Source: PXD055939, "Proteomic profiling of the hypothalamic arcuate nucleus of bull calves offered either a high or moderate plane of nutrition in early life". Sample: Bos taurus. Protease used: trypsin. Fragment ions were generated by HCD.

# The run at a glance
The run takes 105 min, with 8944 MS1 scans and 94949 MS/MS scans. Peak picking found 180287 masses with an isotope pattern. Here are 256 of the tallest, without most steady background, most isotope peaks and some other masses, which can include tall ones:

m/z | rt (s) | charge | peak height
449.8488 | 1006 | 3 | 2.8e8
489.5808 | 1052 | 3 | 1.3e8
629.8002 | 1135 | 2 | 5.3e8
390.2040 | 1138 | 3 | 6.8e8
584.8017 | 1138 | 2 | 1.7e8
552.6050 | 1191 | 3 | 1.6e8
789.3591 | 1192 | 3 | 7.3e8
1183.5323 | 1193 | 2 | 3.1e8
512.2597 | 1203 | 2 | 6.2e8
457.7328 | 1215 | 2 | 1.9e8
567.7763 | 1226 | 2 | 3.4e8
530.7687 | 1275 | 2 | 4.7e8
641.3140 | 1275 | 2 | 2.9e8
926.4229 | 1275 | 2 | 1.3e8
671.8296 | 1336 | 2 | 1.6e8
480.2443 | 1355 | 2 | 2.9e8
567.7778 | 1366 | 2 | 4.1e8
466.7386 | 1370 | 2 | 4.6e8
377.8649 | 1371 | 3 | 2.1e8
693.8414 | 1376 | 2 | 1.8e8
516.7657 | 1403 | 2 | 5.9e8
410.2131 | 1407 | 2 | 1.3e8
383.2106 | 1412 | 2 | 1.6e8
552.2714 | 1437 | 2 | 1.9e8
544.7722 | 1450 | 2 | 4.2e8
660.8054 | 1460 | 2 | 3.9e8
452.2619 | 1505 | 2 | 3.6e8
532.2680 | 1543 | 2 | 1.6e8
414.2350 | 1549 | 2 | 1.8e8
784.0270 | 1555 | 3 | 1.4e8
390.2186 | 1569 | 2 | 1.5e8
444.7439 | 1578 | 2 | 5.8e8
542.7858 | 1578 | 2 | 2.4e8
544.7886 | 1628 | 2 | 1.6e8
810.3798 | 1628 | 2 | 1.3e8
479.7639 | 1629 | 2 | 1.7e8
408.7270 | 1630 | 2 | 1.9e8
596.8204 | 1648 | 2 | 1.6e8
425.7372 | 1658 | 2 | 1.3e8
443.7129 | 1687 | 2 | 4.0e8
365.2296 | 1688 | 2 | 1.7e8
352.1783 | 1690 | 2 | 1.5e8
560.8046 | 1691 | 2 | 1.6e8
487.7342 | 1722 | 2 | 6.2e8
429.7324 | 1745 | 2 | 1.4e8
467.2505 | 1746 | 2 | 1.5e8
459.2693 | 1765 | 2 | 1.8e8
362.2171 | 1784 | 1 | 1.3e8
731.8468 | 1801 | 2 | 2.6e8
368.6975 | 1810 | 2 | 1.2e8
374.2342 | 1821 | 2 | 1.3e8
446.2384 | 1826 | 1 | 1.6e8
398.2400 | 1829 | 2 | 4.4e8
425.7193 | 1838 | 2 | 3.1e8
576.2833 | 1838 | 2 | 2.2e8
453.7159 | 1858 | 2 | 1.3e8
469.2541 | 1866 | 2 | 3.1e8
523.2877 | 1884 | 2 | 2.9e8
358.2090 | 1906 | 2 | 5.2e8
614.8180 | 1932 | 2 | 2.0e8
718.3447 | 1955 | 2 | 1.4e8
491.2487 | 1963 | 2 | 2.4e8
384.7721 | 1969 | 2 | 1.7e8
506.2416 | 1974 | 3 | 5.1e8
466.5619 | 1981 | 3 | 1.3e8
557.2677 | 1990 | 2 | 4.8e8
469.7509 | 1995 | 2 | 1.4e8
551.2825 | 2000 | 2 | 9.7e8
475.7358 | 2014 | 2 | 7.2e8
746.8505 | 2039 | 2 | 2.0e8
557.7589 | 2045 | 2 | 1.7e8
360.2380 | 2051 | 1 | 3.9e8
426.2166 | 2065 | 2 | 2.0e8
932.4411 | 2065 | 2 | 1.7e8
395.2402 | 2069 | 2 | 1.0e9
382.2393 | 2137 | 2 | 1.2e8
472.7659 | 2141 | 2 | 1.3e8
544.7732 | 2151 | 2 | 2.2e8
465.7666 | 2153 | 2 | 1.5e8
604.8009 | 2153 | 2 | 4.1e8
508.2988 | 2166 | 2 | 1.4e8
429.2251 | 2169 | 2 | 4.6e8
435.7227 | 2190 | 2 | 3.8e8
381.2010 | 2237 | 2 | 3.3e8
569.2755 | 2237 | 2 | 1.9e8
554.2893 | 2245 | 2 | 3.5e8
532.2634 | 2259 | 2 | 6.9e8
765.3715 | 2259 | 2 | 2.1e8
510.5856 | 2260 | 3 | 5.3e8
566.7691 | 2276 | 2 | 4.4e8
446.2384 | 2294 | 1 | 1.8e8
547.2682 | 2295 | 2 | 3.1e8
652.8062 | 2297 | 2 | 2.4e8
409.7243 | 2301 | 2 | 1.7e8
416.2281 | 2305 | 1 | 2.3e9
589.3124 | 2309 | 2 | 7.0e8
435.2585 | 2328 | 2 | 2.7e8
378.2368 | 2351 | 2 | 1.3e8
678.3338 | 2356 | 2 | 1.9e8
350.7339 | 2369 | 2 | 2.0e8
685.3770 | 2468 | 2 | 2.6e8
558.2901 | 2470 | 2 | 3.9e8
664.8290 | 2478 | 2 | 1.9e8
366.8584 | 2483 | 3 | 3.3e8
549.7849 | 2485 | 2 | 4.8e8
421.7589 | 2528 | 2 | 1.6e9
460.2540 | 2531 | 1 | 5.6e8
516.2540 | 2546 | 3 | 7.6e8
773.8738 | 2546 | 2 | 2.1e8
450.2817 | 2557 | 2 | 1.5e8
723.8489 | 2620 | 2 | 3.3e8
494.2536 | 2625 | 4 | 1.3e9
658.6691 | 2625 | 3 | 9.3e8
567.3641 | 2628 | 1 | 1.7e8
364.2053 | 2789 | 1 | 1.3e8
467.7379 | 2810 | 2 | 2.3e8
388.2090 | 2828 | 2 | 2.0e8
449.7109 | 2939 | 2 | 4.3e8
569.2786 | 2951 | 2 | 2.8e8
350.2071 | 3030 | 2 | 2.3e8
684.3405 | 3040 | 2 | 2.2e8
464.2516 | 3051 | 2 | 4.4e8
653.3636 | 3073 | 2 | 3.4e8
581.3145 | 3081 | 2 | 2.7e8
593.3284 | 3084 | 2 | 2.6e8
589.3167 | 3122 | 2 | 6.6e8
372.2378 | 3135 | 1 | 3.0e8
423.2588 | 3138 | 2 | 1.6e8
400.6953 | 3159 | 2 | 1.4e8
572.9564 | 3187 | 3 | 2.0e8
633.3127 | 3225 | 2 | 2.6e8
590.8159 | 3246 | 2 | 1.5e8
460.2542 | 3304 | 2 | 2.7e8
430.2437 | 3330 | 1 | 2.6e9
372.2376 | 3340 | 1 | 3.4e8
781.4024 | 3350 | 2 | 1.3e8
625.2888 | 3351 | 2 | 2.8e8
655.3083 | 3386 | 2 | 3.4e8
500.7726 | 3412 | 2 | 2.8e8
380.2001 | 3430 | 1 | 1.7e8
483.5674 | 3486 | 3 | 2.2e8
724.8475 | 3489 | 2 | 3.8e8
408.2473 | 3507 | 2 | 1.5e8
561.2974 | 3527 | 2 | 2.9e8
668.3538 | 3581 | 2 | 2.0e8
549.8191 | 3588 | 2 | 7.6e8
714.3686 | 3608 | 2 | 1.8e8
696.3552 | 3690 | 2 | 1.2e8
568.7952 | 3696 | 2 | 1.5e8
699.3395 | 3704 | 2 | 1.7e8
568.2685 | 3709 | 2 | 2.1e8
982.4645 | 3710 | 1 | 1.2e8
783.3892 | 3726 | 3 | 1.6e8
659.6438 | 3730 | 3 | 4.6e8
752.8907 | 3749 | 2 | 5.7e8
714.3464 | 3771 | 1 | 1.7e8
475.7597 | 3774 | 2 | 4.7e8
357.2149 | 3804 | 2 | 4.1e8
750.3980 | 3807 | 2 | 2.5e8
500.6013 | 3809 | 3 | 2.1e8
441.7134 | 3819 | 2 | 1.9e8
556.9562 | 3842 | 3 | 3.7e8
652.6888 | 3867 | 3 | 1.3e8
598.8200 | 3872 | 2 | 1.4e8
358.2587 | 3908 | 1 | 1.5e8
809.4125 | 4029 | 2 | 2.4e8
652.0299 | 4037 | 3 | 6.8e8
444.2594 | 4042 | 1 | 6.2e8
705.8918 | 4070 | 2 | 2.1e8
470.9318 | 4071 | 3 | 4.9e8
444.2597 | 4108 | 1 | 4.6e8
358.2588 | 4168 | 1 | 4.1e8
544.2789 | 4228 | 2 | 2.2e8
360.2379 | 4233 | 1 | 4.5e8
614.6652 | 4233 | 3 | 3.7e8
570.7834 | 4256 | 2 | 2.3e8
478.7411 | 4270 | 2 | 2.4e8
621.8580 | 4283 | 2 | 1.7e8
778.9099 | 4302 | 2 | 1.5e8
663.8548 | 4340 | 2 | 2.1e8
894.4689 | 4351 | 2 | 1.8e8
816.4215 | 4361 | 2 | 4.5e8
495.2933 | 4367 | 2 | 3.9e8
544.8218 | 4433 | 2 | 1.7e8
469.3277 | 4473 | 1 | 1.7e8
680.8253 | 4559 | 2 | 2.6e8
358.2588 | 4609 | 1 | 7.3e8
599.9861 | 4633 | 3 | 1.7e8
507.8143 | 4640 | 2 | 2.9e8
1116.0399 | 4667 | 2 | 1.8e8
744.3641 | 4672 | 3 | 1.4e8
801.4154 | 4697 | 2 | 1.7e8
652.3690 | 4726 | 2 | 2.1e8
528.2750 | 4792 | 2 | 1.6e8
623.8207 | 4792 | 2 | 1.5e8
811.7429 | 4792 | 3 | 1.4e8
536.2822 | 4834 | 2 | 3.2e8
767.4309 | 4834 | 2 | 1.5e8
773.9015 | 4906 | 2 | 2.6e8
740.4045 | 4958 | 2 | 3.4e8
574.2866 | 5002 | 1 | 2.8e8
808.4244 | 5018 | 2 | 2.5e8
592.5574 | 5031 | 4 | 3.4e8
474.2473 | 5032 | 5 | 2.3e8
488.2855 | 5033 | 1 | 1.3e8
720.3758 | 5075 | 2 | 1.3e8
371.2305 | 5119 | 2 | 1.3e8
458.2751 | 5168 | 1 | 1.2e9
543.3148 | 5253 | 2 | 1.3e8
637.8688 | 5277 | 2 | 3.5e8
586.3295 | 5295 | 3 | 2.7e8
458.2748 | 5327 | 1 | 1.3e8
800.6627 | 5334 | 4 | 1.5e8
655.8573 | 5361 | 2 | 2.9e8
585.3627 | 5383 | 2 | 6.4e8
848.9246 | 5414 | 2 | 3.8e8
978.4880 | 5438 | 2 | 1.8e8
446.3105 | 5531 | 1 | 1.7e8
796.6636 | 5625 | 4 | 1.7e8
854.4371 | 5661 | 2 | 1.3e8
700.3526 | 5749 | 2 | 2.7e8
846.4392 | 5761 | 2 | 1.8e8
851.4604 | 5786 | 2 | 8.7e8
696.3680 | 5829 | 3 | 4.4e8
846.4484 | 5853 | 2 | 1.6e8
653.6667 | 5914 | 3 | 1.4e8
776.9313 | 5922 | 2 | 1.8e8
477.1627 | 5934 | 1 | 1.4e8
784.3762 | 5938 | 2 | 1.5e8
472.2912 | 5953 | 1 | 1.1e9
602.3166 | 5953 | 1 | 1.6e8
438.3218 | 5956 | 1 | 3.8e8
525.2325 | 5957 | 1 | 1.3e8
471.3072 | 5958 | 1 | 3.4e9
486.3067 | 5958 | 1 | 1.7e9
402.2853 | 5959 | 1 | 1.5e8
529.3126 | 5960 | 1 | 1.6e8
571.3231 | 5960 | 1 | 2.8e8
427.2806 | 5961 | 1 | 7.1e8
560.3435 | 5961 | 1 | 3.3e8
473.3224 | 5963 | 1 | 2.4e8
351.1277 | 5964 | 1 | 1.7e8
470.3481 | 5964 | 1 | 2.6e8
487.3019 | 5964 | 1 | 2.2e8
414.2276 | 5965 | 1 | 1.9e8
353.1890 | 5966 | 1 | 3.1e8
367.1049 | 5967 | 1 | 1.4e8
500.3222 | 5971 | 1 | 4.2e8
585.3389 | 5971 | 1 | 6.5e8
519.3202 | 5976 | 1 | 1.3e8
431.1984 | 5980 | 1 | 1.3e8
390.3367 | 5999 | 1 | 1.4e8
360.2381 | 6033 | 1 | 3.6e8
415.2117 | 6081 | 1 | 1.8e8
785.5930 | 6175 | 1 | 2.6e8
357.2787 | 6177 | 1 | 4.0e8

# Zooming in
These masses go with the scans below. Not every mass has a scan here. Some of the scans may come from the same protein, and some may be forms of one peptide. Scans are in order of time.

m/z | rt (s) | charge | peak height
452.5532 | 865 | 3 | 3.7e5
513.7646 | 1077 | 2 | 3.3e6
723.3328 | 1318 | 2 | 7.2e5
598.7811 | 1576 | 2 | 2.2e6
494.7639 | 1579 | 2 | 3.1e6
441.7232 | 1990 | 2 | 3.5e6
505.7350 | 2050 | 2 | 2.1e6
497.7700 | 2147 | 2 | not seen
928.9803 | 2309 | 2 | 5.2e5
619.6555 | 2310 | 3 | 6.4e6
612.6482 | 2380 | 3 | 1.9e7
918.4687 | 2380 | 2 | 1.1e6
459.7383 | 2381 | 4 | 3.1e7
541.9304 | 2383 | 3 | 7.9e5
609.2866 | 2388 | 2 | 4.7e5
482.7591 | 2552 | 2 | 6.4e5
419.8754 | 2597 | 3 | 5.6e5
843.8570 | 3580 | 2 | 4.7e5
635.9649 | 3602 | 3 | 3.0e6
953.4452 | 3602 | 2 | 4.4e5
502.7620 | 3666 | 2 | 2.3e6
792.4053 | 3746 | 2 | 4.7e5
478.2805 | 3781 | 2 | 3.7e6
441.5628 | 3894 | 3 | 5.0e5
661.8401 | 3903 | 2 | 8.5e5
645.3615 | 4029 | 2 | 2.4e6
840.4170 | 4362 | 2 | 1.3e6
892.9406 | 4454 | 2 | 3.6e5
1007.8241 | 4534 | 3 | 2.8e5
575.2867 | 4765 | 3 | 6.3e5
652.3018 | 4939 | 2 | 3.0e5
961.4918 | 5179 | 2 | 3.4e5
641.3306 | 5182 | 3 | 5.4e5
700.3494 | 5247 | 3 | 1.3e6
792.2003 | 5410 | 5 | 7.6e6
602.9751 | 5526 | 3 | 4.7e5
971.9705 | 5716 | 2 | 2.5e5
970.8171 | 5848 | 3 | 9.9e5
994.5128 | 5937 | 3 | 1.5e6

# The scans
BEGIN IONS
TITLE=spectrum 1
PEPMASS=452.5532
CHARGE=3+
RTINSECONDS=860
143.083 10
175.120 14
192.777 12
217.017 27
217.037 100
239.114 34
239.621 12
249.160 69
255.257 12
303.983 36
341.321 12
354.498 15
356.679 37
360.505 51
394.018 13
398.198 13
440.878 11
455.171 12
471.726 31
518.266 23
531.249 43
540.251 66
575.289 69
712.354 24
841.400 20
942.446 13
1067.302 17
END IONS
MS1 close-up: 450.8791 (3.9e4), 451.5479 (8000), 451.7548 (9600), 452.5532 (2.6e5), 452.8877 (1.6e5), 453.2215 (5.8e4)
Matched peaks:
249.16,a2
575.29,y6
540.25,y10++
360.51,y10+++
531.25,y10-H2O++
356.68,y7++
239.11,int. HT
471.73,y9++
712.35,y7
518.27,y5
841.40,y8
175.12,y1
942.45,y9
398.20,y11+++
Proposed sequence: YIHTEHGGSQAR, 99%
Source protein: Protein transport protein Sec23B (SEC23B, Q3SZN2)

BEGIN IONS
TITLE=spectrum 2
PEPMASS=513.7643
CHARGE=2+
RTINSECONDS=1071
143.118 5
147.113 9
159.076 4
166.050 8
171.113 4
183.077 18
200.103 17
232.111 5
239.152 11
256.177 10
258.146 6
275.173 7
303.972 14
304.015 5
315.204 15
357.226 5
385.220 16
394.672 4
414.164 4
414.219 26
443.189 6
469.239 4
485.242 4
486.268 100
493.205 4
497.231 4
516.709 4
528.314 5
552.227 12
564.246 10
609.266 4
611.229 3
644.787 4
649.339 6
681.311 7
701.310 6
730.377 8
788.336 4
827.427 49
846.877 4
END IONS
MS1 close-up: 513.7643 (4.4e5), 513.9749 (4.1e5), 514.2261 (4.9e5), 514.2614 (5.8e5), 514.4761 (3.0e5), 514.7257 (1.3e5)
Matched peaks:
827.43,y8
414.22,y8++
183.08,b2-NH3
200.10,b2
315.20,y3
147.11,y1
730.38,y7
528.31,y5
414.16,int. PSDN
469.24,y9-H2O++
Proposed sequence: AQPSDNVPAK, 99%
Source protein: Myc box-dependent-interacting protein 1 (BIN1, E1BNG8)

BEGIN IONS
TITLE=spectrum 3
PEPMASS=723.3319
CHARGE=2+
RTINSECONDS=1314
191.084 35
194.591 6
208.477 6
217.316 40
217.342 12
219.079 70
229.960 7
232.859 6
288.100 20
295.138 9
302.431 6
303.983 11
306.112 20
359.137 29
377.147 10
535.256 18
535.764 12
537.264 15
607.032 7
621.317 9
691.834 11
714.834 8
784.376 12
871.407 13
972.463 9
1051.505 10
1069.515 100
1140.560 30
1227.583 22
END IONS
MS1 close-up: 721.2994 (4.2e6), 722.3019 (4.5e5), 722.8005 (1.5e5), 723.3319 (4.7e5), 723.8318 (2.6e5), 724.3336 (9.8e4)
Matched peaks:
1069.52,y10
219.08,b2
191.08,a2
1140.56,y11
359.14,b4-H2O
1227.58,y12
306.11,b3
288.10,b3-H2O
535.26,y10++
871.41,y8
784.38,y7
377.15,b4
1051.51,y10-H2O
972.46,y9
621.32,y6
Proposed sequence: M[Oxidation]ASAPTSYGNTTTK, 99%
Source protein: Sec1 family domain-containing protein 1 (SCFD1, A0AAA9SSF0)

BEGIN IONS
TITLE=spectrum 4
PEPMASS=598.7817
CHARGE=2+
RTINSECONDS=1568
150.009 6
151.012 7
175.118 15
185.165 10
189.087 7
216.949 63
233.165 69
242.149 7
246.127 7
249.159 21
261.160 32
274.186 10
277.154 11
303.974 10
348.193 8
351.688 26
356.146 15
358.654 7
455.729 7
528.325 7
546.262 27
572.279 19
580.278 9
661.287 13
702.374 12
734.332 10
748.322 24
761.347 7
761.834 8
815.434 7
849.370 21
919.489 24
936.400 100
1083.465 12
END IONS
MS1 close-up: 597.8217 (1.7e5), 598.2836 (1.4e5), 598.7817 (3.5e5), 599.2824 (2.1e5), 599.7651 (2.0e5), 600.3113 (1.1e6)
Matched peaks:
936.40,y9
233.17,a2
261.16,b2
546.26,y5
748.32,y7
849.37,y8
175.12,y1
661.29,y6
1083.47,y10
348.19,b3
189.09,int. ST
Proposed sequence: IFSTSN[Deamidated]GGQER, 99%
Source protein: Amine oxidase [flavin-containing] B (MAOB, P56560)

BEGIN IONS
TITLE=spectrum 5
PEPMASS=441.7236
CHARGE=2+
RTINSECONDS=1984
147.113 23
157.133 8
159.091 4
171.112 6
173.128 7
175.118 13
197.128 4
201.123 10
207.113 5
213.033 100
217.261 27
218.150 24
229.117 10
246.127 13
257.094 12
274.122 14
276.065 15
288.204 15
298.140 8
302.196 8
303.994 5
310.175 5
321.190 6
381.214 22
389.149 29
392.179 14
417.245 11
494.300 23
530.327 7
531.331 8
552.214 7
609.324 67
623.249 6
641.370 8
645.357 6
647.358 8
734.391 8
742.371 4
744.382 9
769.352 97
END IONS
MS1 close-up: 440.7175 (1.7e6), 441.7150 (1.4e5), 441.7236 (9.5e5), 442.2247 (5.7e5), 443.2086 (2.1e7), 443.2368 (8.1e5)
Matched peaks:
769.35,y6
609.32,y5
389.15,b3
218.15,y2
147.11,y1
494.30,y4
381.21,y3
276.07,int. C[Carbamidomethyl]D
274.12,b2
392.18,int. DLY
246.13,a2
201.12,y2-NH3
229.12,int. DL
552.21,int. C[Carbamidomethyl]DLY
Proposed sequence: LC[Carbamidomethyl]DLYAK, 99%
Source protein: Amine oxidase [flavin-containing] B (MAOB, P56560)

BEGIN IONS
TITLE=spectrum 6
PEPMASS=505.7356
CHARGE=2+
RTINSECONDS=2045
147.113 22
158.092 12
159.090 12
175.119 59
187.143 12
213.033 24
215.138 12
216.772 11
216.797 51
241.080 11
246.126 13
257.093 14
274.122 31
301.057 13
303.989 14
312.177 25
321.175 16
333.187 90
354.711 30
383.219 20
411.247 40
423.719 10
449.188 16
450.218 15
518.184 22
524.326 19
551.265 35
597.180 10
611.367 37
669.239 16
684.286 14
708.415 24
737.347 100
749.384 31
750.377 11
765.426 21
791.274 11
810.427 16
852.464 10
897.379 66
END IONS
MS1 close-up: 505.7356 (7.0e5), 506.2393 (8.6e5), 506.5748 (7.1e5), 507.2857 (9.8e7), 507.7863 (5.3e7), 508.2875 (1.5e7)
Matched peaks:
737.35,y6
897.38,y7
551.27,y5
274.12,b2
147.11,y1
321.18,y3
449.19,y7++
450.22,y4
246.13,a2
159.09,immonium W
Proposed sequence: IC[Carbamidomethyl]WTESSK, 99%
Source protein: Amine oxidase [flavin-containing] B (MAOB, P56560)
Probably co-isolated: QEYDESGPSIVHR/3 at m/z 506.24, with y1 175.12, y2 312.18, y3 411.25, y4 524.33, y6 708.42, y8 852.46

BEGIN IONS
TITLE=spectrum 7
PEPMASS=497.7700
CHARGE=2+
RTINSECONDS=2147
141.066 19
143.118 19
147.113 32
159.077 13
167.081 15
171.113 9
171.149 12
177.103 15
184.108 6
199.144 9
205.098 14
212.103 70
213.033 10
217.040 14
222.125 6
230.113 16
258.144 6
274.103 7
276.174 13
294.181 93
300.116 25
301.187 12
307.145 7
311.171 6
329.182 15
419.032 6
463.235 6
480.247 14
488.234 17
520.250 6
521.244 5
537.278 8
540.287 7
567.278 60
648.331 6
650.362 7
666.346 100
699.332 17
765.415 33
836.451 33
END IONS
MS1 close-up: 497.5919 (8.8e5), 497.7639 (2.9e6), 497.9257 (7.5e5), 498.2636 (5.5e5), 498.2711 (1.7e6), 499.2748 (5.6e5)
Matched peaks: none made
Proposed sequence: unidentified
A peptide near this m/z would explain some peaks: GTAVVSGEFK/2 at m/z 497.76, with y1 147.11, b2 159.08, b3 230.11, y2 294.18, b4 329.18, y4 480.25, y5 567.28, y6 666.35, y7 765.42, y8 836.45

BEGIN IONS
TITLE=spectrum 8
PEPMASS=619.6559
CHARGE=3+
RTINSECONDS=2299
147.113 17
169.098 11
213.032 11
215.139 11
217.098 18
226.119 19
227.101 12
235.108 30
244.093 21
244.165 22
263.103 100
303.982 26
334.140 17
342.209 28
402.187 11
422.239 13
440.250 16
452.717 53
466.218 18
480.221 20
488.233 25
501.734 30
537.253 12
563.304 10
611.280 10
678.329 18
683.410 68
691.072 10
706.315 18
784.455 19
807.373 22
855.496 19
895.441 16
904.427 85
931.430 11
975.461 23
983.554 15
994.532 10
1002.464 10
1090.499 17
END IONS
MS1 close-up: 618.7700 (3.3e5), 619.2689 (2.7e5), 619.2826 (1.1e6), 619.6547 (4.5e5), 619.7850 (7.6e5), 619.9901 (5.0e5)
Matched peaks:
683.41,y7
501.73,b10++
342.21,y7++
244.17,y2
480.22,b4
784.46,y8
226.12,int. PAG
855.50,y9
466.22,b9++
706.32,b6
147.11,y1
440.25,int. PGATL
983.55,y11
537.25,b11++
931.43,b9
402.19,b7++
1002.46,b10
Proposed sequence: VNHEPEPAGAATPGATLPK, 99%
Source protein: Myc box-dependent-interacting protein 1 (BIN1, E1BNG8)
Probably co-isolated: FDAPEDSSLEK/2 at m/z 619.28, with b2 263.10, b3 334.14, y5 563.30, y6 678.33, y7 807.37, y8 904.43, y9 975.46

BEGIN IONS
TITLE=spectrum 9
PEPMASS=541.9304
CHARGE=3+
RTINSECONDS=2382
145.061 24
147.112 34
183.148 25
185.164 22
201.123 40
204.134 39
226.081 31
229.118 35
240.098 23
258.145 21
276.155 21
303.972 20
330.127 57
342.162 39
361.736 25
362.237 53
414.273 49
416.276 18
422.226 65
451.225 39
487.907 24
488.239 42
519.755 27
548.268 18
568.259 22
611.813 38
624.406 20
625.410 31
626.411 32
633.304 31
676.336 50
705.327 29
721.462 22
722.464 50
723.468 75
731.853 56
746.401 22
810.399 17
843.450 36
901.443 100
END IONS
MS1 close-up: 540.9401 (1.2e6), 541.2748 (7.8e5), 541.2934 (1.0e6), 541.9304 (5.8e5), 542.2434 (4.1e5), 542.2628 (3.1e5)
Matched peaks:
901.44,y7
731.85,y12-NH3++
676.34,y11++
451.23,y7++
611.81,y10++
147.11,y1
705.33,y5
519.76,y8++
145.06,b2
568.26,y4
258.15,y2-H2O
276.16,y2
Proposed sequence: GSQEALHPVHYEEK, 99%
Source protein: Amine oxidase [flavin-containing] B (MAOB, P56560) (or a close relative)

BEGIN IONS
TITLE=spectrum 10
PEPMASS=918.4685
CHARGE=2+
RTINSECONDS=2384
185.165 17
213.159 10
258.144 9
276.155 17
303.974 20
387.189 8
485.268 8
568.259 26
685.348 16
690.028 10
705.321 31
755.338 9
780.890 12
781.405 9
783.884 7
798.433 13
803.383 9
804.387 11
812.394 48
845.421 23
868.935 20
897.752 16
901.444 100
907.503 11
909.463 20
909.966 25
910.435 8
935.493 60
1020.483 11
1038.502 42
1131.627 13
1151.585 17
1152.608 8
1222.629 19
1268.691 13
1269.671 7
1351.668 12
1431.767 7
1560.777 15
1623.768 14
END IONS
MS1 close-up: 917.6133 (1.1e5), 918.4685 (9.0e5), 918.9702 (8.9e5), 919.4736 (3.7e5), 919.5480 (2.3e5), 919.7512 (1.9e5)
Compared with scan 9, the neutral mass is about 212.15 Da heavier. The peaks in common include that scan's y2, y4, y5 and y7.
Matched peaks:
901.44,y7
935.49,b9
812.39,y14++
1038.50,y8
705.32,y5
568.26,y4
909.97,precursor-NH3++
845.42,b15++
868.94,y15++
909.46,precursor-H2O++
1222.63,y10
185.17,a2
1151.59,y9
276.16,y2
685.35,b7
1560.78,b14
1623.77,y14
798.43,b8
1268.69,b12
1131.63,b11
780.89,b14++
1351.67,y11
907.50,a9
1020.48,y8-H2O
804.39,y6
213.16,b2
258.14,y2-H2O
803.38,y14-H2O++
781.41,b8-NH3
755.34,int. PVHYEE
387.19,y3-H2O
485.27,b5
783.88,y13++
Proposed sequence: VLGSQEALHPVHYEEK, 99%
Source protein: Amine oxidase [flavin-containing] B (MAOB, P56560) (or a close relative)

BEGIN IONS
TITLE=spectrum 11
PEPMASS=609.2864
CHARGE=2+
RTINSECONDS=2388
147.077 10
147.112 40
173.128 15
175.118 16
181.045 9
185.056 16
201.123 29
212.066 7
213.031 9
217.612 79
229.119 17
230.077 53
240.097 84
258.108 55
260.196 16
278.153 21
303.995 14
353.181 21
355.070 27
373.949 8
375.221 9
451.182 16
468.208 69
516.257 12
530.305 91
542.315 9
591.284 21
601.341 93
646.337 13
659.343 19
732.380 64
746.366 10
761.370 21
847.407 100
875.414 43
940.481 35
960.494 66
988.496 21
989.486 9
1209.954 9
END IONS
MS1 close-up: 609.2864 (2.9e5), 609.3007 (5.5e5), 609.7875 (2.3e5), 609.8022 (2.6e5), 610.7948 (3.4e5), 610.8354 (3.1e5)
Matched peaks:
230.08,b2
875.41,y8
147.11,y1
988.50,y9
761.37,y7
260.20,y2
646.34,y6
375.22,y3
212.07,b2-H2O
Proposed sequence: DNLNDDGVDLK, 99%
Source protein: Tyrosine-protein kinase (Lyn, D4QGC1)

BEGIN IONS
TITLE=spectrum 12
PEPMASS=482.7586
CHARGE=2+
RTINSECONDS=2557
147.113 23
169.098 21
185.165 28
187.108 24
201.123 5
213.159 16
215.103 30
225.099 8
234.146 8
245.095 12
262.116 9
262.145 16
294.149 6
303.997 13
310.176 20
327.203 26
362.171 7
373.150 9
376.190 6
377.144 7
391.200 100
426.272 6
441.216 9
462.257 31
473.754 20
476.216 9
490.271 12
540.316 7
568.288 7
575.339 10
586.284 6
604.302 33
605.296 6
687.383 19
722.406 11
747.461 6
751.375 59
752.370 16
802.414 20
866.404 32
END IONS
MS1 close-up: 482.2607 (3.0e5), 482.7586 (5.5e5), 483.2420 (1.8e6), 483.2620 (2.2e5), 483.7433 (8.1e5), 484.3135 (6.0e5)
Matched peaks:
604.30,b5
462.26,y4
147.11,y1
473.75,precursor-H2O++
262.15,y2
722.41,y6
575.34,y5
373.15,b3-NH3
225.10,b2-H2O
Proposed sequence: QNFITVDK, 99%
Source protein: Grancalcin (GCA, F1N7I6)
Probably co-isolated: VDFNVPM[Oxidation]K/2 at m/z 483.24, with b2 215.10, y2 294.15, b3 362.17, y3 391.20, b4 476.22, y4 490.27, y6 751.38, y7 866.40

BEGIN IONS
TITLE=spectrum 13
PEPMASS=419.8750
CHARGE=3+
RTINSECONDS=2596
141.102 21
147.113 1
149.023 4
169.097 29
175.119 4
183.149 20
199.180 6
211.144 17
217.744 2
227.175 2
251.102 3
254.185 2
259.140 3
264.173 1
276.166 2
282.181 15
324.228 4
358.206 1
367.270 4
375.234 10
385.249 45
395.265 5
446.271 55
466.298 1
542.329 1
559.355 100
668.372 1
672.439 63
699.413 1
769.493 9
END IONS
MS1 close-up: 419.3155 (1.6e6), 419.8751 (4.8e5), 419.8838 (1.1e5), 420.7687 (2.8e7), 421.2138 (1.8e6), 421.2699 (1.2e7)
Matched peaks:
251.10,a2
147.11,y1
668.37,y6
Proposed sequence: DYDPVHGDVIK, 60%
Source protein: Tyrosine-protein kinase (Lyn, D4QGC1), if the peptide is right
Probably co-isolated: APIIAVTR/2 at m/z 420.77, with b2 169.10, y1 175.12, y2 276.17, b3 282.18, y3 375.23, b4 395.27, y4 446.27, y5 559.36, y6 672.44, y7 769.49

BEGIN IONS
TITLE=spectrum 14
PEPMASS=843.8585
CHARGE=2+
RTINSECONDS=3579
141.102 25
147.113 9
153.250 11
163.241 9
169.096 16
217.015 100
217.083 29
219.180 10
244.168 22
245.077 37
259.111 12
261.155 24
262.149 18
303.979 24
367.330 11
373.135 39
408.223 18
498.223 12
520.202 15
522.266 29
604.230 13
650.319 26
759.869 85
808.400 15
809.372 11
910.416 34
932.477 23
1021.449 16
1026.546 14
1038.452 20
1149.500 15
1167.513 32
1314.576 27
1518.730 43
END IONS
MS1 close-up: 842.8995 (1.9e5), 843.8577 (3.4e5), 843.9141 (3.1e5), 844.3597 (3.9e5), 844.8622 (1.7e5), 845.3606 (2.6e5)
Matched peaks:
373.14,b3
245.08,b2
910.42,y7
1167.51,y9
522.27,y4
217.08,a2
1314.58,y10
261.16,y2
408.22,y3
1021.45,y8-NH3
1149.50,y9-H2O
520.20,b4
147.11,y1
Proposed sequence: DEQFEQC[Carbamidomethyl]VQ[Deamidated]NFNK, 65% / DEQFEQ[Deamidated]C[Carbamidomethyl]VQNFNK, 10% / DEQFEQC[Carbamidomethyl]VQN[Deamidated]FNK, 5%
Source protein: Myc box-dependent-interacting protein 1 (BIN1, E1BNG8), if the peptide is right

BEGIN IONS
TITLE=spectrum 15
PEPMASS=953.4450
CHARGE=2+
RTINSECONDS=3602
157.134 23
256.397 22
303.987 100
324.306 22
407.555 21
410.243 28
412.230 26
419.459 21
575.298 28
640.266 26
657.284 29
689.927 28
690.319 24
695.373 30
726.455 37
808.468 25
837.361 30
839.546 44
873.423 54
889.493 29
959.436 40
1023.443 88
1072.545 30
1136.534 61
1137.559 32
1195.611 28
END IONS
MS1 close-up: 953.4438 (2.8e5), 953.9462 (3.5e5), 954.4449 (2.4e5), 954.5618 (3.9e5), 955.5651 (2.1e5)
Matched peaks:
1023.44,y7
1136.53,y8
959.44,y7-CH4SO
837.36,y6
657.28,b6
575.30,y4
640.27,b6-NH3
412.23,y3
690.32,y5
157.13,a2
Proposed sequence: IAENNDLLWM[Oxidation]DYHQK, 99%
Source protein: Myc box-dependent-interacting protein 1 (BIN1, E1BNG8)

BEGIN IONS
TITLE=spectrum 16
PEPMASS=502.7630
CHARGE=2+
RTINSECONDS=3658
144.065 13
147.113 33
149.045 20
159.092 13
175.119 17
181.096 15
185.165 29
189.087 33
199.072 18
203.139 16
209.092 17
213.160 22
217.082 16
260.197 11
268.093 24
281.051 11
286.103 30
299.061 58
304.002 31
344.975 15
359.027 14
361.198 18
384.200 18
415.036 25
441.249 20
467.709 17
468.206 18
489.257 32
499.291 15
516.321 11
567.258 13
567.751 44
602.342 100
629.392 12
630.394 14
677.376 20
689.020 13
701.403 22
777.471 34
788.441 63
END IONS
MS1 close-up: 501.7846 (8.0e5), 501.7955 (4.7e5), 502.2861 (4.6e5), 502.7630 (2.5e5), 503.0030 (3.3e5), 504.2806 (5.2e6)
Matched peaks:
602.34,y4
788.44,y6
189.09,a2
489.26,y3
286.10,b3-H2O
701.40,y5
199.07,b2-H2O
361.20,y2
175.12,y1
217.08,b2
159.09,immonium W
Proposed sequence: DTSVLQWR, 99%
Source protein: EMAP like 2 (EML2, A0A3Q1LJU5)

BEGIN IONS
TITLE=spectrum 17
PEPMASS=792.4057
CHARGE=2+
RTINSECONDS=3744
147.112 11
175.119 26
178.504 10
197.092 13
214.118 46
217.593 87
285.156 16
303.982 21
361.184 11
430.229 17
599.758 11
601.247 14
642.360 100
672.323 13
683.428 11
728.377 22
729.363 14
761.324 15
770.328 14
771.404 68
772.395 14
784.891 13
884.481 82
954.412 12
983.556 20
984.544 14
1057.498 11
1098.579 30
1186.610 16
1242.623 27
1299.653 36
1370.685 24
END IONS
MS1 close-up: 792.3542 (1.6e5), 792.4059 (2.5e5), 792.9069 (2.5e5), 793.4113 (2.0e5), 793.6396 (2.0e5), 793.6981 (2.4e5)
Matched peaks:
642.36,y6
884.48,y8
771.40,y7
214.12,b2
1299.65,y13
1098.58,y10
1242.62,y12
175.12,y1
1370.69,y14
983.56,y9
285.16,b3
601.25,b7
197.09,b2-NH3
361.18,y3
Proposed sequence: VNAGGSDVLEPLAADR, 99%
Source protein: Ankyrin repeat and LEM domain-containing protein 2 (ANKLE2, E1BFD1)

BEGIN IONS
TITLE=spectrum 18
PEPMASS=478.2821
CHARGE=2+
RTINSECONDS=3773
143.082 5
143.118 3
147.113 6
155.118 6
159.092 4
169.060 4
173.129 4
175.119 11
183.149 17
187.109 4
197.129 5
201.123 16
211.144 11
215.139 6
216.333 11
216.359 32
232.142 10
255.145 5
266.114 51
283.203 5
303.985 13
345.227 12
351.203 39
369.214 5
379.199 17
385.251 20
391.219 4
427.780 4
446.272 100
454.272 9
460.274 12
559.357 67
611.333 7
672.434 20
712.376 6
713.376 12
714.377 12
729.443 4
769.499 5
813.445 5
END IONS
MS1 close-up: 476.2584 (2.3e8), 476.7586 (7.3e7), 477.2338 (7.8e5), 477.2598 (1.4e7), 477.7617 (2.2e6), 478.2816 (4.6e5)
Matched peaks:
446.27,y4
559.36,y5
266.11,b3-H2O
672.43,y6
385.25,y7++
379.20,b4-H2O
183.15,int. PL-CO
345.23,y3
211.14,int. PL
175.12,y1
232.14,y2
611.33,b6
215.14,int. LT
769.50,y7
197.13,int. LT-H2O
169.06,b2-H2O
Proposed sequence: EGPLLTLGR, 99%
Source protein: Peptidyl-glycine alpha-amidating monooxygenase (PAM, P10731)

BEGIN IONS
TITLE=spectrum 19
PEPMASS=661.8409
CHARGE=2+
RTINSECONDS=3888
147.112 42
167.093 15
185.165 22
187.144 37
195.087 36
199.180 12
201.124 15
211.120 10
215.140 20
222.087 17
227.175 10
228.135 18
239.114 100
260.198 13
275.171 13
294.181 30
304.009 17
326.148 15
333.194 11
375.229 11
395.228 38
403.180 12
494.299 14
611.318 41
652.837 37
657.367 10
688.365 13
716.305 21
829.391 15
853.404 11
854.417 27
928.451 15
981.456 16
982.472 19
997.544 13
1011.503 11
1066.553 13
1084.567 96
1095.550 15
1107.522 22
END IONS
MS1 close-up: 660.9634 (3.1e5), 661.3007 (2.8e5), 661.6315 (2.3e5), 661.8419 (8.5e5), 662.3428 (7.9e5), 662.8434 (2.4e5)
Matched peaks:
239.11,b2
1084.57,y9
147.11,y1
611.32,y10++
395.23,y3
652.84,precursor-H2O++
294.18,y2
716.31,b6
326.15,b3
829.39,b7
928.45,b8
201.12,int. VT
494.30,y4
997.54,y8
1066.55,y9-H2O
1011.50,b9-H2O
211.12,a2
Proposed sequence: THSDQFLVTFK, 99%
Source protein: ATP synthase F(1) complex subunit gamma, mitochondrial (ATP5F1C, P05631)

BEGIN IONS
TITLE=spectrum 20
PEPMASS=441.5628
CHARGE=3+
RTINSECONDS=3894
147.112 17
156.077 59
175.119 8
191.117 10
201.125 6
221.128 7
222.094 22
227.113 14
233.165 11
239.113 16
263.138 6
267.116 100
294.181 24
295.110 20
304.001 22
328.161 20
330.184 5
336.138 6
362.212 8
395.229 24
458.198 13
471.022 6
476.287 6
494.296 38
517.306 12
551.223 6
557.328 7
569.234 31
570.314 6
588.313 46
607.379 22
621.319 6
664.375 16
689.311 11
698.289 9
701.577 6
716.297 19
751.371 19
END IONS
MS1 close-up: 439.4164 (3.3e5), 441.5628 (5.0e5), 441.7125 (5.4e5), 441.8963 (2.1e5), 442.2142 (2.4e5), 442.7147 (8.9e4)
The same neutral mass as scan 19, in a different charge state and at about the same time. Recurring here: that scan's b2, b6, y1, y2, y3 and y4.
Matched peaks:
494.30,y4
569.23,b5
395.23,y3
294.18,y2
607.38,y5
716.30,b6
147.11,y1
239.11,b2
698.29,b6-H2O
476.29,y4-H2O
551.22,b5-H2O
Proposed sequence: THSDQFLVTFK, 99%
Source protein: ATP synthase F(1) complex subunit gamma, mitochondrial (ATP5F1C, P05631)

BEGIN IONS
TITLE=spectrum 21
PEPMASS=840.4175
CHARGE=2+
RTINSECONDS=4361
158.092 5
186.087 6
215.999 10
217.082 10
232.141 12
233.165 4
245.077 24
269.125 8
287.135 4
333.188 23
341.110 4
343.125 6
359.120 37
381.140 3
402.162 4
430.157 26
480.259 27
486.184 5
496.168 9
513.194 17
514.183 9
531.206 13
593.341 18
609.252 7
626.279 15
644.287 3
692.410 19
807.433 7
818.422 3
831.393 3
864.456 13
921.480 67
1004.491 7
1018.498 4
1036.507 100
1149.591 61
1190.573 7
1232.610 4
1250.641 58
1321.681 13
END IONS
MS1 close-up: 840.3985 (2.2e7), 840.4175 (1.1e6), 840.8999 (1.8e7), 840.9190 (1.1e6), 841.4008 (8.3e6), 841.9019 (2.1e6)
Matched peaks:
1004.49,y10
1190.57,y11
233.17,a2
818.42,y8
Proposed sequence: FITQWGEASLESSPK, 60% / PEGPGGADRVSWAAGPR, 10%
Source protein: Peptidyl-glycine alpha-amidating monooxygenase (PAM, P10731), if the peptide is right

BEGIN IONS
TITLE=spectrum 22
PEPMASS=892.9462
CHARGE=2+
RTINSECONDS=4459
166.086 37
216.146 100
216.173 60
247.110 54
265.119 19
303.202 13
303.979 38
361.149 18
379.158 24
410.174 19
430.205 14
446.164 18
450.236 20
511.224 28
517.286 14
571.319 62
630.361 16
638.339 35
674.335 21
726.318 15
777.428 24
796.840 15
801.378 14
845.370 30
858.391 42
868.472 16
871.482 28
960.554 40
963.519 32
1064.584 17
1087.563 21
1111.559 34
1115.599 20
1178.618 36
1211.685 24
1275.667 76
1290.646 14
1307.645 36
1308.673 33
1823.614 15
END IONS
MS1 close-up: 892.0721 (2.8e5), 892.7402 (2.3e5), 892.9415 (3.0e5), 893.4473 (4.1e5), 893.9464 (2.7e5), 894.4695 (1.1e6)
Matched peaks:
247.11,b2-H2O
1178.62,y10
1307.65,y11
963.52,y8
379.16,b3
777.43,y6
265.12,b2
361.15,b3-H2O
1064.58,y9
630.36,y5
1290.65,y11-NH3
Proposed sequence: YTNVENTSVFLENVR, 99%
Source protein: Mitochondrial calcium uptake family member 3 (MICU3, F1MHU1)

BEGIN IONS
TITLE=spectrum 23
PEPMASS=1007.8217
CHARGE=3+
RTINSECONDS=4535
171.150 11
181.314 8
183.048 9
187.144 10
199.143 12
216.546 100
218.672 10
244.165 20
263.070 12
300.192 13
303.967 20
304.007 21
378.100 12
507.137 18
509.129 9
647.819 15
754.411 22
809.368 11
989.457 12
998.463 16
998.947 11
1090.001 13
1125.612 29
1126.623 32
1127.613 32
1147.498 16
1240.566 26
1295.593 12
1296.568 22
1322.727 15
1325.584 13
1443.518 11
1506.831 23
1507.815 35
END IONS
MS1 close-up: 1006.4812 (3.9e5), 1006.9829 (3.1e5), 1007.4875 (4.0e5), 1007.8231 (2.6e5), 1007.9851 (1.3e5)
Matched peaks:
1240.57,y22++
244.17,y4++
1147.50,y20++
1090.00,y19++
300.19,b3
1295.59,y23-H2O++
199.14,b2
989.46,y17++
171.15,a2
Proposed sequence: VVTIQSVDSNM[Oxidation]C[Carbamidomethyl]C[Carbamidomethyl]GTHVSNLSDLQVIK picked at isotope +1, 50% / VVTIESVDSNM[Oxidation]C[Carbamidomethyl]C[Carbamidomethyl]GTHVSNLSDLQVIK, 40%

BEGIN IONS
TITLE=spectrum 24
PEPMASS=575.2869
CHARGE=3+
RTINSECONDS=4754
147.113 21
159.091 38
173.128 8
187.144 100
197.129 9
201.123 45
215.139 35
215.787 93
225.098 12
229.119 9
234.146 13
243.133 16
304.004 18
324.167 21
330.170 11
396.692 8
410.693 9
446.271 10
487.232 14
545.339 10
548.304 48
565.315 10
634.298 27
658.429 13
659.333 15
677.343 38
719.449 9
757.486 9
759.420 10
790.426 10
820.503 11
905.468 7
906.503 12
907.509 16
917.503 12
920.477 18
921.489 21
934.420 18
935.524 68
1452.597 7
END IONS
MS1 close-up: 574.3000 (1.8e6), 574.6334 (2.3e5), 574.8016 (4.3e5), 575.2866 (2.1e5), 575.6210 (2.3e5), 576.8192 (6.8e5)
Matched peaks:
548.30,y6
677.34,y7
159.09,immonium W
634.30,b5
147.11,y1
324.17,b3
934.42,b7
659.33,y7-H2O
487.23,b4
234.15,y2
225.10,b2
330.17,y7-H2O++
790.43,y8
410.69,b6++
Proposed sequence: SHVYFWNLEGGSLSK, 99%
Source protein: EMAP like 2 (EML2, A0A3Q1LJU5)

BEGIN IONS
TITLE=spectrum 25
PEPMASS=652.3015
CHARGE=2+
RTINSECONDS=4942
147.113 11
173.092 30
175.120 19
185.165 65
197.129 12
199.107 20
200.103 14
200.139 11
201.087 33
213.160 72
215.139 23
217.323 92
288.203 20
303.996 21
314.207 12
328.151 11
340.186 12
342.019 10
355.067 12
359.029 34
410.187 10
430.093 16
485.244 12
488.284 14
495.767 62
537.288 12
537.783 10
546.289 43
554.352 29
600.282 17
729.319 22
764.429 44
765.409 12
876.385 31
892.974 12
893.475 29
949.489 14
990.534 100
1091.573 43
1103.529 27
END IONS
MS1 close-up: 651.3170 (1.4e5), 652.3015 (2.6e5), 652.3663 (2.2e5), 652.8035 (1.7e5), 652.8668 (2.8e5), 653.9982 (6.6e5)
Matched peaks:
201.09,b2
876.39,y6
173.09,a2
1103.53,y8
729.32,y5
175.12,y1
600.28,y4
485.24,y3
Proposed sequence: AELNFEDFYR, 99%
Source protein: Mitochondrial calcium uptake family member 3 (MICU3, F1MHU1)
Probably co-isolated: VLTPELYAELR/2 at m/z 652.37, with b2 213.16, y2 288.20, b3 314.21, y4 488.28, y6 764.43, y7 893.48, y9 1091.57

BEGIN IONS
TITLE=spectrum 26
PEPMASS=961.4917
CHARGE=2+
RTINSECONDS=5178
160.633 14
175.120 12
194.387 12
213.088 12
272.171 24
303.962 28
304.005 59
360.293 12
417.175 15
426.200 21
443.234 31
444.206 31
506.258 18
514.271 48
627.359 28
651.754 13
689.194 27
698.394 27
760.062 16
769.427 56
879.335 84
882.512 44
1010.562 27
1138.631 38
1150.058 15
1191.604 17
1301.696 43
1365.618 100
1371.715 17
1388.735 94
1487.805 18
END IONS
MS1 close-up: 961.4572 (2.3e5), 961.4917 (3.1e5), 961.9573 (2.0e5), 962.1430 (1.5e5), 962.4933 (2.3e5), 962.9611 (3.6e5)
Matched peaks:
1388.74,y13
769.43,y8
514.27,y5
882.51,y9
1301.70,y12
1138.63,y11
443.23,y4
627.36,y6
1010.56,y10
698.39,y7
272.17,y2
1487.81,y14
1371.72,y13-NH3
417.18,b4-H2O
175.12,y1
Proposed sequence: FGETVSYQQLAALAGNPR, 99%
Source protein: Methylated-DNA--protein-cysteine methyltransferase (MGMT, A0AAA9TBD1)

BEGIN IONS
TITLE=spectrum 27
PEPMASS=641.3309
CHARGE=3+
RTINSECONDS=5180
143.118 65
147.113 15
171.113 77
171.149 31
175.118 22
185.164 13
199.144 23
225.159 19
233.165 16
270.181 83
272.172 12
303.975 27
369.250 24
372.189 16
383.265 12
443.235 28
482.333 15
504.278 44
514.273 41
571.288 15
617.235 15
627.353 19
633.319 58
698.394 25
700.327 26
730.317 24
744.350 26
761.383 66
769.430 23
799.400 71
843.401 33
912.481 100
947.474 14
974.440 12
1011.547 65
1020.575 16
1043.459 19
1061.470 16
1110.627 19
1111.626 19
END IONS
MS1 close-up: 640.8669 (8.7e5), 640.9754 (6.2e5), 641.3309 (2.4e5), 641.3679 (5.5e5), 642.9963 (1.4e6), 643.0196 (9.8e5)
The same neutral mass as scan 26, in a different charge state and at about the same time. Shared peaks include scan 26's y1, y2, y4, y5, y6, y7 and y8.
Matched peaks:
514.27,y5
443.24,y4
698.39,y7
769.43,y8
175.12,y1
627.35,y6
272.17,y2
Proposed sequence: FGETVSYQQLAALAGNPR, 90%
Source protein: Methylated-DNA--protein-cysteine methyltransferase (MGMT, A0AAA9TBD1)
Probably co-isolated: AVVVLVENFYK/2 at m/z 640.87, with y1 147.11, b2 171.11, b3 270.18, b4 369.25, b5 482.33, y4 571.29, y5 700.33, y6 799.40, y7 912.48, y8 1011.55

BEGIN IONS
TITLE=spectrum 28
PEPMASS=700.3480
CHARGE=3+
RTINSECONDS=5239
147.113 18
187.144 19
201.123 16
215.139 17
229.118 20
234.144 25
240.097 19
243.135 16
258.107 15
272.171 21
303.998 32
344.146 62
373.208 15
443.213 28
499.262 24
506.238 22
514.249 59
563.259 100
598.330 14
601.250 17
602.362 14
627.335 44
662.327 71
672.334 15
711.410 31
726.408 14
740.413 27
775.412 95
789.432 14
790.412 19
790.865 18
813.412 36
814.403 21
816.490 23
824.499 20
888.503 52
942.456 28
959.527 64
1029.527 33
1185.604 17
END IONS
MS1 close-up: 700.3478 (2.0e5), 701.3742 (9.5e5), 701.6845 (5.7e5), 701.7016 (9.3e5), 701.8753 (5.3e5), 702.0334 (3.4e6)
Matched peaks:
813.41,b7
1029.53,y9
942.46,b8
234.14,y2
147.11,y1
601.25,b5
Proposed sequence: REEEGVLEQGDFYSLLSK, 90%
Source protein: Peptidyl-glycine alpha-amidating monooxygenase (PAM, P10731)

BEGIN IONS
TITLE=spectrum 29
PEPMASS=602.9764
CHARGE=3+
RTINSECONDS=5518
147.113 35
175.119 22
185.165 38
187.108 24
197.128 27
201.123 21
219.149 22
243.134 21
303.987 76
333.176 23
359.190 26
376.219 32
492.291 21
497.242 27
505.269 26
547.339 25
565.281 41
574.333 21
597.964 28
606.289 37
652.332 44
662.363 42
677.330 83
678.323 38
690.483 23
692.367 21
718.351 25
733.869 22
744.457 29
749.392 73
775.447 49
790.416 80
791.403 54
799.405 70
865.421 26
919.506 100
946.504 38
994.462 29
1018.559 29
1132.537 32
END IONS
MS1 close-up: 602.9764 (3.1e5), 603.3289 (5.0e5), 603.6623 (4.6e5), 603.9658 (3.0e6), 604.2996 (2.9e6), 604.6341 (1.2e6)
Matched peaks:
775.45,y6
662.36,y5
565.28,y14+++
547.34,y4
175.12,y1
Proposed sequence: LPMDEEAFVIDFKPR, 90%
Source protein: Peptidyl-glycine alpha-amidating monooxygenase (PAM, P10731)
Probably co-isolated: VAHALAEGLGVIAC[Carbamidomethyl]IGEK/3 at m/z 603.33, with y1 147.11, y3 333.18, b5 492.29, y5 606.29, y6 677.33, b8 749.39, y7 790.42, y9 946.50

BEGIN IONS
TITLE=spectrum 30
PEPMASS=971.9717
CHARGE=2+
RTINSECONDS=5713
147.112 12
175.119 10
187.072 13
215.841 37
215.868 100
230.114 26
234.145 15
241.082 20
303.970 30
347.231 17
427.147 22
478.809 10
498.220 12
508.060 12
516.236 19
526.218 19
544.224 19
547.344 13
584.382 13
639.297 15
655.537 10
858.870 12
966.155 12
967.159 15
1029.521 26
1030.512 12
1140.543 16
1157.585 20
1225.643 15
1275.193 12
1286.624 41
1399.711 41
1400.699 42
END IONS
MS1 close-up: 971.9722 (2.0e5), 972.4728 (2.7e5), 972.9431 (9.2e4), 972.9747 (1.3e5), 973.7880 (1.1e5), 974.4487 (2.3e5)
Against scan 28, the neutral mass is about 156.09 Da lighter. Shared peaks include that scan's y1, y2 and y9.
Matched peaks:
1286.62,y11
1399.71,y12
1029.52,y9
427.15,b4-H2O
1157.59,y10
241.08,b2-H2O
526.22,b5-H2O
544.22,b5
347.23,y3
1140.54,y10-NH3
639.30,b6-H2O
234.15,y2
187.07,int. EG
547.34,y5
147.11,y1
Proposed sequence: EEEGVLEQGDFYSLLSK, 99%
Source protein: Peptidyl-glycine alpha-amidating monooxygenase (PAM, P10731)

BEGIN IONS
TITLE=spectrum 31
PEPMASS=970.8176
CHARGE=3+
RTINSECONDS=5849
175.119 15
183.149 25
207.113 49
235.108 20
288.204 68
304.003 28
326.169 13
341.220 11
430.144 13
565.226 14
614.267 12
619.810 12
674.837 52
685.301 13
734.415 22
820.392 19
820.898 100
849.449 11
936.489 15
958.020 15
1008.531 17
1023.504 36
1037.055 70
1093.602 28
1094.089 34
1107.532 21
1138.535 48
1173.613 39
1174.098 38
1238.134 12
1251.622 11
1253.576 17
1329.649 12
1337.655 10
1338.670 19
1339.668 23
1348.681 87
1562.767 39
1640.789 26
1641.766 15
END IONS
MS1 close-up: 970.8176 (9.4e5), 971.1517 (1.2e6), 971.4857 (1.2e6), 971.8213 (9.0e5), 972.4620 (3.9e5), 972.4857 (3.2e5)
Matched peaks:
1348.68,y12
1037.06,y19++
288.20,y2
674.84,y12++
207.11,a2
1138.54,y10
1562.77,b14
1173.61,y21++
1023.50,y9
1093.60,y20++
734.42,y6
235.11,b2
1338.67,y24++
1008.53,y18++
1253.58,b11
175.12,y1
958.02,y17++
936.49,y8
565.23,b5
326.17,int. PID
1238.13,y22++
849.45,y7
1251.62,y11
Proposed sequence: SFSNEC[Carbamidomethyl]LGTTRPVIPIDSSDFALDIR, 99%
Source protein: Peptidyl-glycine alpha-amidating monooxygenase (PAM, P10731)

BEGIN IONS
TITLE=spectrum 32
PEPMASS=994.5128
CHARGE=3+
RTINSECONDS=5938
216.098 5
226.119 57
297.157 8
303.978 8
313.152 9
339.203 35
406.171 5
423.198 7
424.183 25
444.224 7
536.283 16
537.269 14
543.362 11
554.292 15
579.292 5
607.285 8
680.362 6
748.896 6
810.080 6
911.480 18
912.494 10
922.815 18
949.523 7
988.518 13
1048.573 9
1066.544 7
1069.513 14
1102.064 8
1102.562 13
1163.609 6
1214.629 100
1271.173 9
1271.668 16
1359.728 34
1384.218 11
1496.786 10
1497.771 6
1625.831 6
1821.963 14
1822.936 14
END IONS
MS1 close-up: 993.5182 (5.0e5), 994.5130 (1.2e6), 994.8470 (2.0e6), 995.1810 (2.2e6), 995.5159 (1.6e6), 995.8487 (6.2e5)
Matched peaks:
1214.63,y22++
226.12,int. PQ
339.20,int. PQL
1359.73,y13
424.18,b4-NH3
922.82,y25+++
911.48,y17++
536.28,b5-H2O
1271.67,y23++ isotope
554.29,b5
1821.96,y17
537.27,b5-NH3
1102.56,y20++ isotope
988.52,precursor-H2O+++
543.36,y5
1496.79,y14
1048.57,y10
313.15,b3
1271.17,y23++
607.29,int. PQAFY
1102.06,y20++
297.16,int. PQA
423.20,b4-H2O
949.52,y9
444.22,int. PQAF
1066.54,y19++
1163.61,y11
680.36,y13++
1625.83,y15
748.90,y14++
216.10,b2
Proposed sequence: QSPQLPQAFYPVEHPVDVSFGDILAAR, 99%
Source protein: Peptidyl-glycine alpha-amidating monooxygenase (PAM, P10731)

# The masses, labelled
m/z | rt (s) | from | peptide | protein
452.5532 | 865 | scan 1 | YIHTEHGGSQAR | SEC23B
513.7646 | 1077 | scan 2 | AQPSDNVPAK | BIN1
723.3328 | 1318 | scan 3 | M[Oxidation]ASAPTSYGNTTTK | SCFD1
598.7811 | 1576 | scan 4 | IFSTSN[Deamidated]GGQER | MAOB
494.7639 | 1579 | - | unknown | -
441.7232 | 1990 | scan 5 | LC[Carbamidomethyl]DLYAK | MAOB
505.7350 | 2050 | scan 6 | IC[Carbamidomethyl]WTESSK | MAOB
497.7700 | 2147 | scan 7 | unknown | -
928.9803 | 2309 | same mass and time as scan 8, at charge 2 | VNHEPEPAGAATPGATLPK | BIN1
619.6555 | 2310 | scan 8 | VNHEPEPAGAATPGATLPK | BIN1
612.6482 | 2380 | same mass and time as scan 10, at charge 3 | VLGSQEALHPVHYEEK | MAOB (or a close relative)
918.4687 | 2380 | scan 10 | VLGSQEALHPVHYEEK | MAOB (or a close relative)
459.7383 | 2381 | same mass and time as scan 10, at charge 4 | VLGSQEALHPVHYEEK | MAOB (or a close relative)
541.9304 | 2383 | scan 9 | GSQEALHPVHYEEK | MAOB (or a close relative)
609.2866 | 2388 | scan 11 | DNLNDDGVDLK | Lyn
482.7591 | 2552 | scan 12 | QNFITVDK | GCA
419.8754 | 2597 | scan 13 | DYDPVHGDVIK (uncertain) | Lyn, if the peptide is right
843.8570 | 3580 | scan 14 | DEQFEQC[Carbamidomethyl]VQ[Deamidated]NFNK (uncertain) | BIN1, if the peptide is right
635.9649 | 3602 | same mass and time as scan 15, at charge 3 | IAENNDLLWM[Oxidation]DYHQK | BIN1
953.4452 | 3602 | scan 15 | IAENNDLLWM[Oxidation]DYHQK | BIN1
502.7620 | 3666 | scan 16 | DTSVLQWR | EML2
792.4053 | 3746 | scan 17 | VNAGGSDVLEPLAADR | ANKLE2
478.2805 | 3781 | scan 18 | EGPLLTLGR | PAM
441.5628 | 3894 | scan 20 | THSDQFLVTFK | ATP5F1C
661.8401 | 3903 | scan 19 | THSDQFLVTFK | ATP5F1C
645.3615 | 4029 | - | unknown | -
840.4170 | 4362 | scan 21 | FITQWGEASLESSPK (uncertain) | PAM, if the peptide is right
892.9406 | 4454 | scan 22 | YTNVENTSVFLENVR | MICU3
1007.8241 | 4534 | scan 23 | VVTIQSVDSNM[Oxidation]C[Carbamidomethyl]C[Carbamidomethyl]GTHVSNLSDLQVIK picked at isotope +1 (uncertain) | -
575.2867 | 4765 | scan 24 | SHVYFWNLEGGSLSK | EML2
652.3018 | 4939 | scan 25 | AELNFEDFYR | MICU3
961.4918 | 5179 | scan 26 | FGETVSYQQLAALAGNPR | MGMT
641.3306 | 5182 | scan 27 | FGETVSYQQLAALAGNPR | MGMT
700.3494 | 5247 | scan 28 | REEEGVLEQGDFYSLLSK | PAM
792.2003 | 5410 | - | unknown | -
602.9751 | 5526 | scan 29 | LPMDEEAFVIDFKPR | PAM
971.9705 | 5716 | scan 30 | EEEGVLEQGDFYSLLSK | PAM
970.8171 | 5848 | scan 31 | SFSNEC[Carbamidomethyl]LGTTRPVIPIDSSDFALDIR | PAM
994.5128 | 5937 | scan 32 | QSPQLPQAFYPVEHPVDVSFGDILAAR | PAM

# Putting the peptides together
- Scans 2, 8 and 15: 3 peptides of Myc box-dependent-interacting protein 1 (BIN1, E1BNG8). These scans cover residues 103-117, 283-292 and 313-331 of its 587 residues. Scan 14 may belong here too.
- Scans 4, 5, 6, 9 and 10: 5 peptides of Amine oxidase [flavin-containing] B (MAOB, P56560). These scans cover residues 155-162, 198-208 and 364-386 of its 520 residues. 2 of the peptides could also come from a close relative.
- Scans 16 and 24: 2 peptides of EMAP like 2 (EML2, A0A3Q1LJU5). These scans cover residues 362-376 and 775-782 of its 784 residues.
- Scans 18, 28, 29, 30, 31 and 32: 6 peptides of Peptidyl-glycine alpha-amidating monooxygenase (PAM, P10731). These scans cover residues 37-62, 81-95, 261-287, 379-396 and 611-619 of its 972 residues. Scan 21 may belong here too.
- Scans 22 and 25: 2 peptides of Mitochondrial calcium uptake family member 3 (MICU3, F1MHU1). These scans cover residues 356-365 and 401-415 of its 533 residues.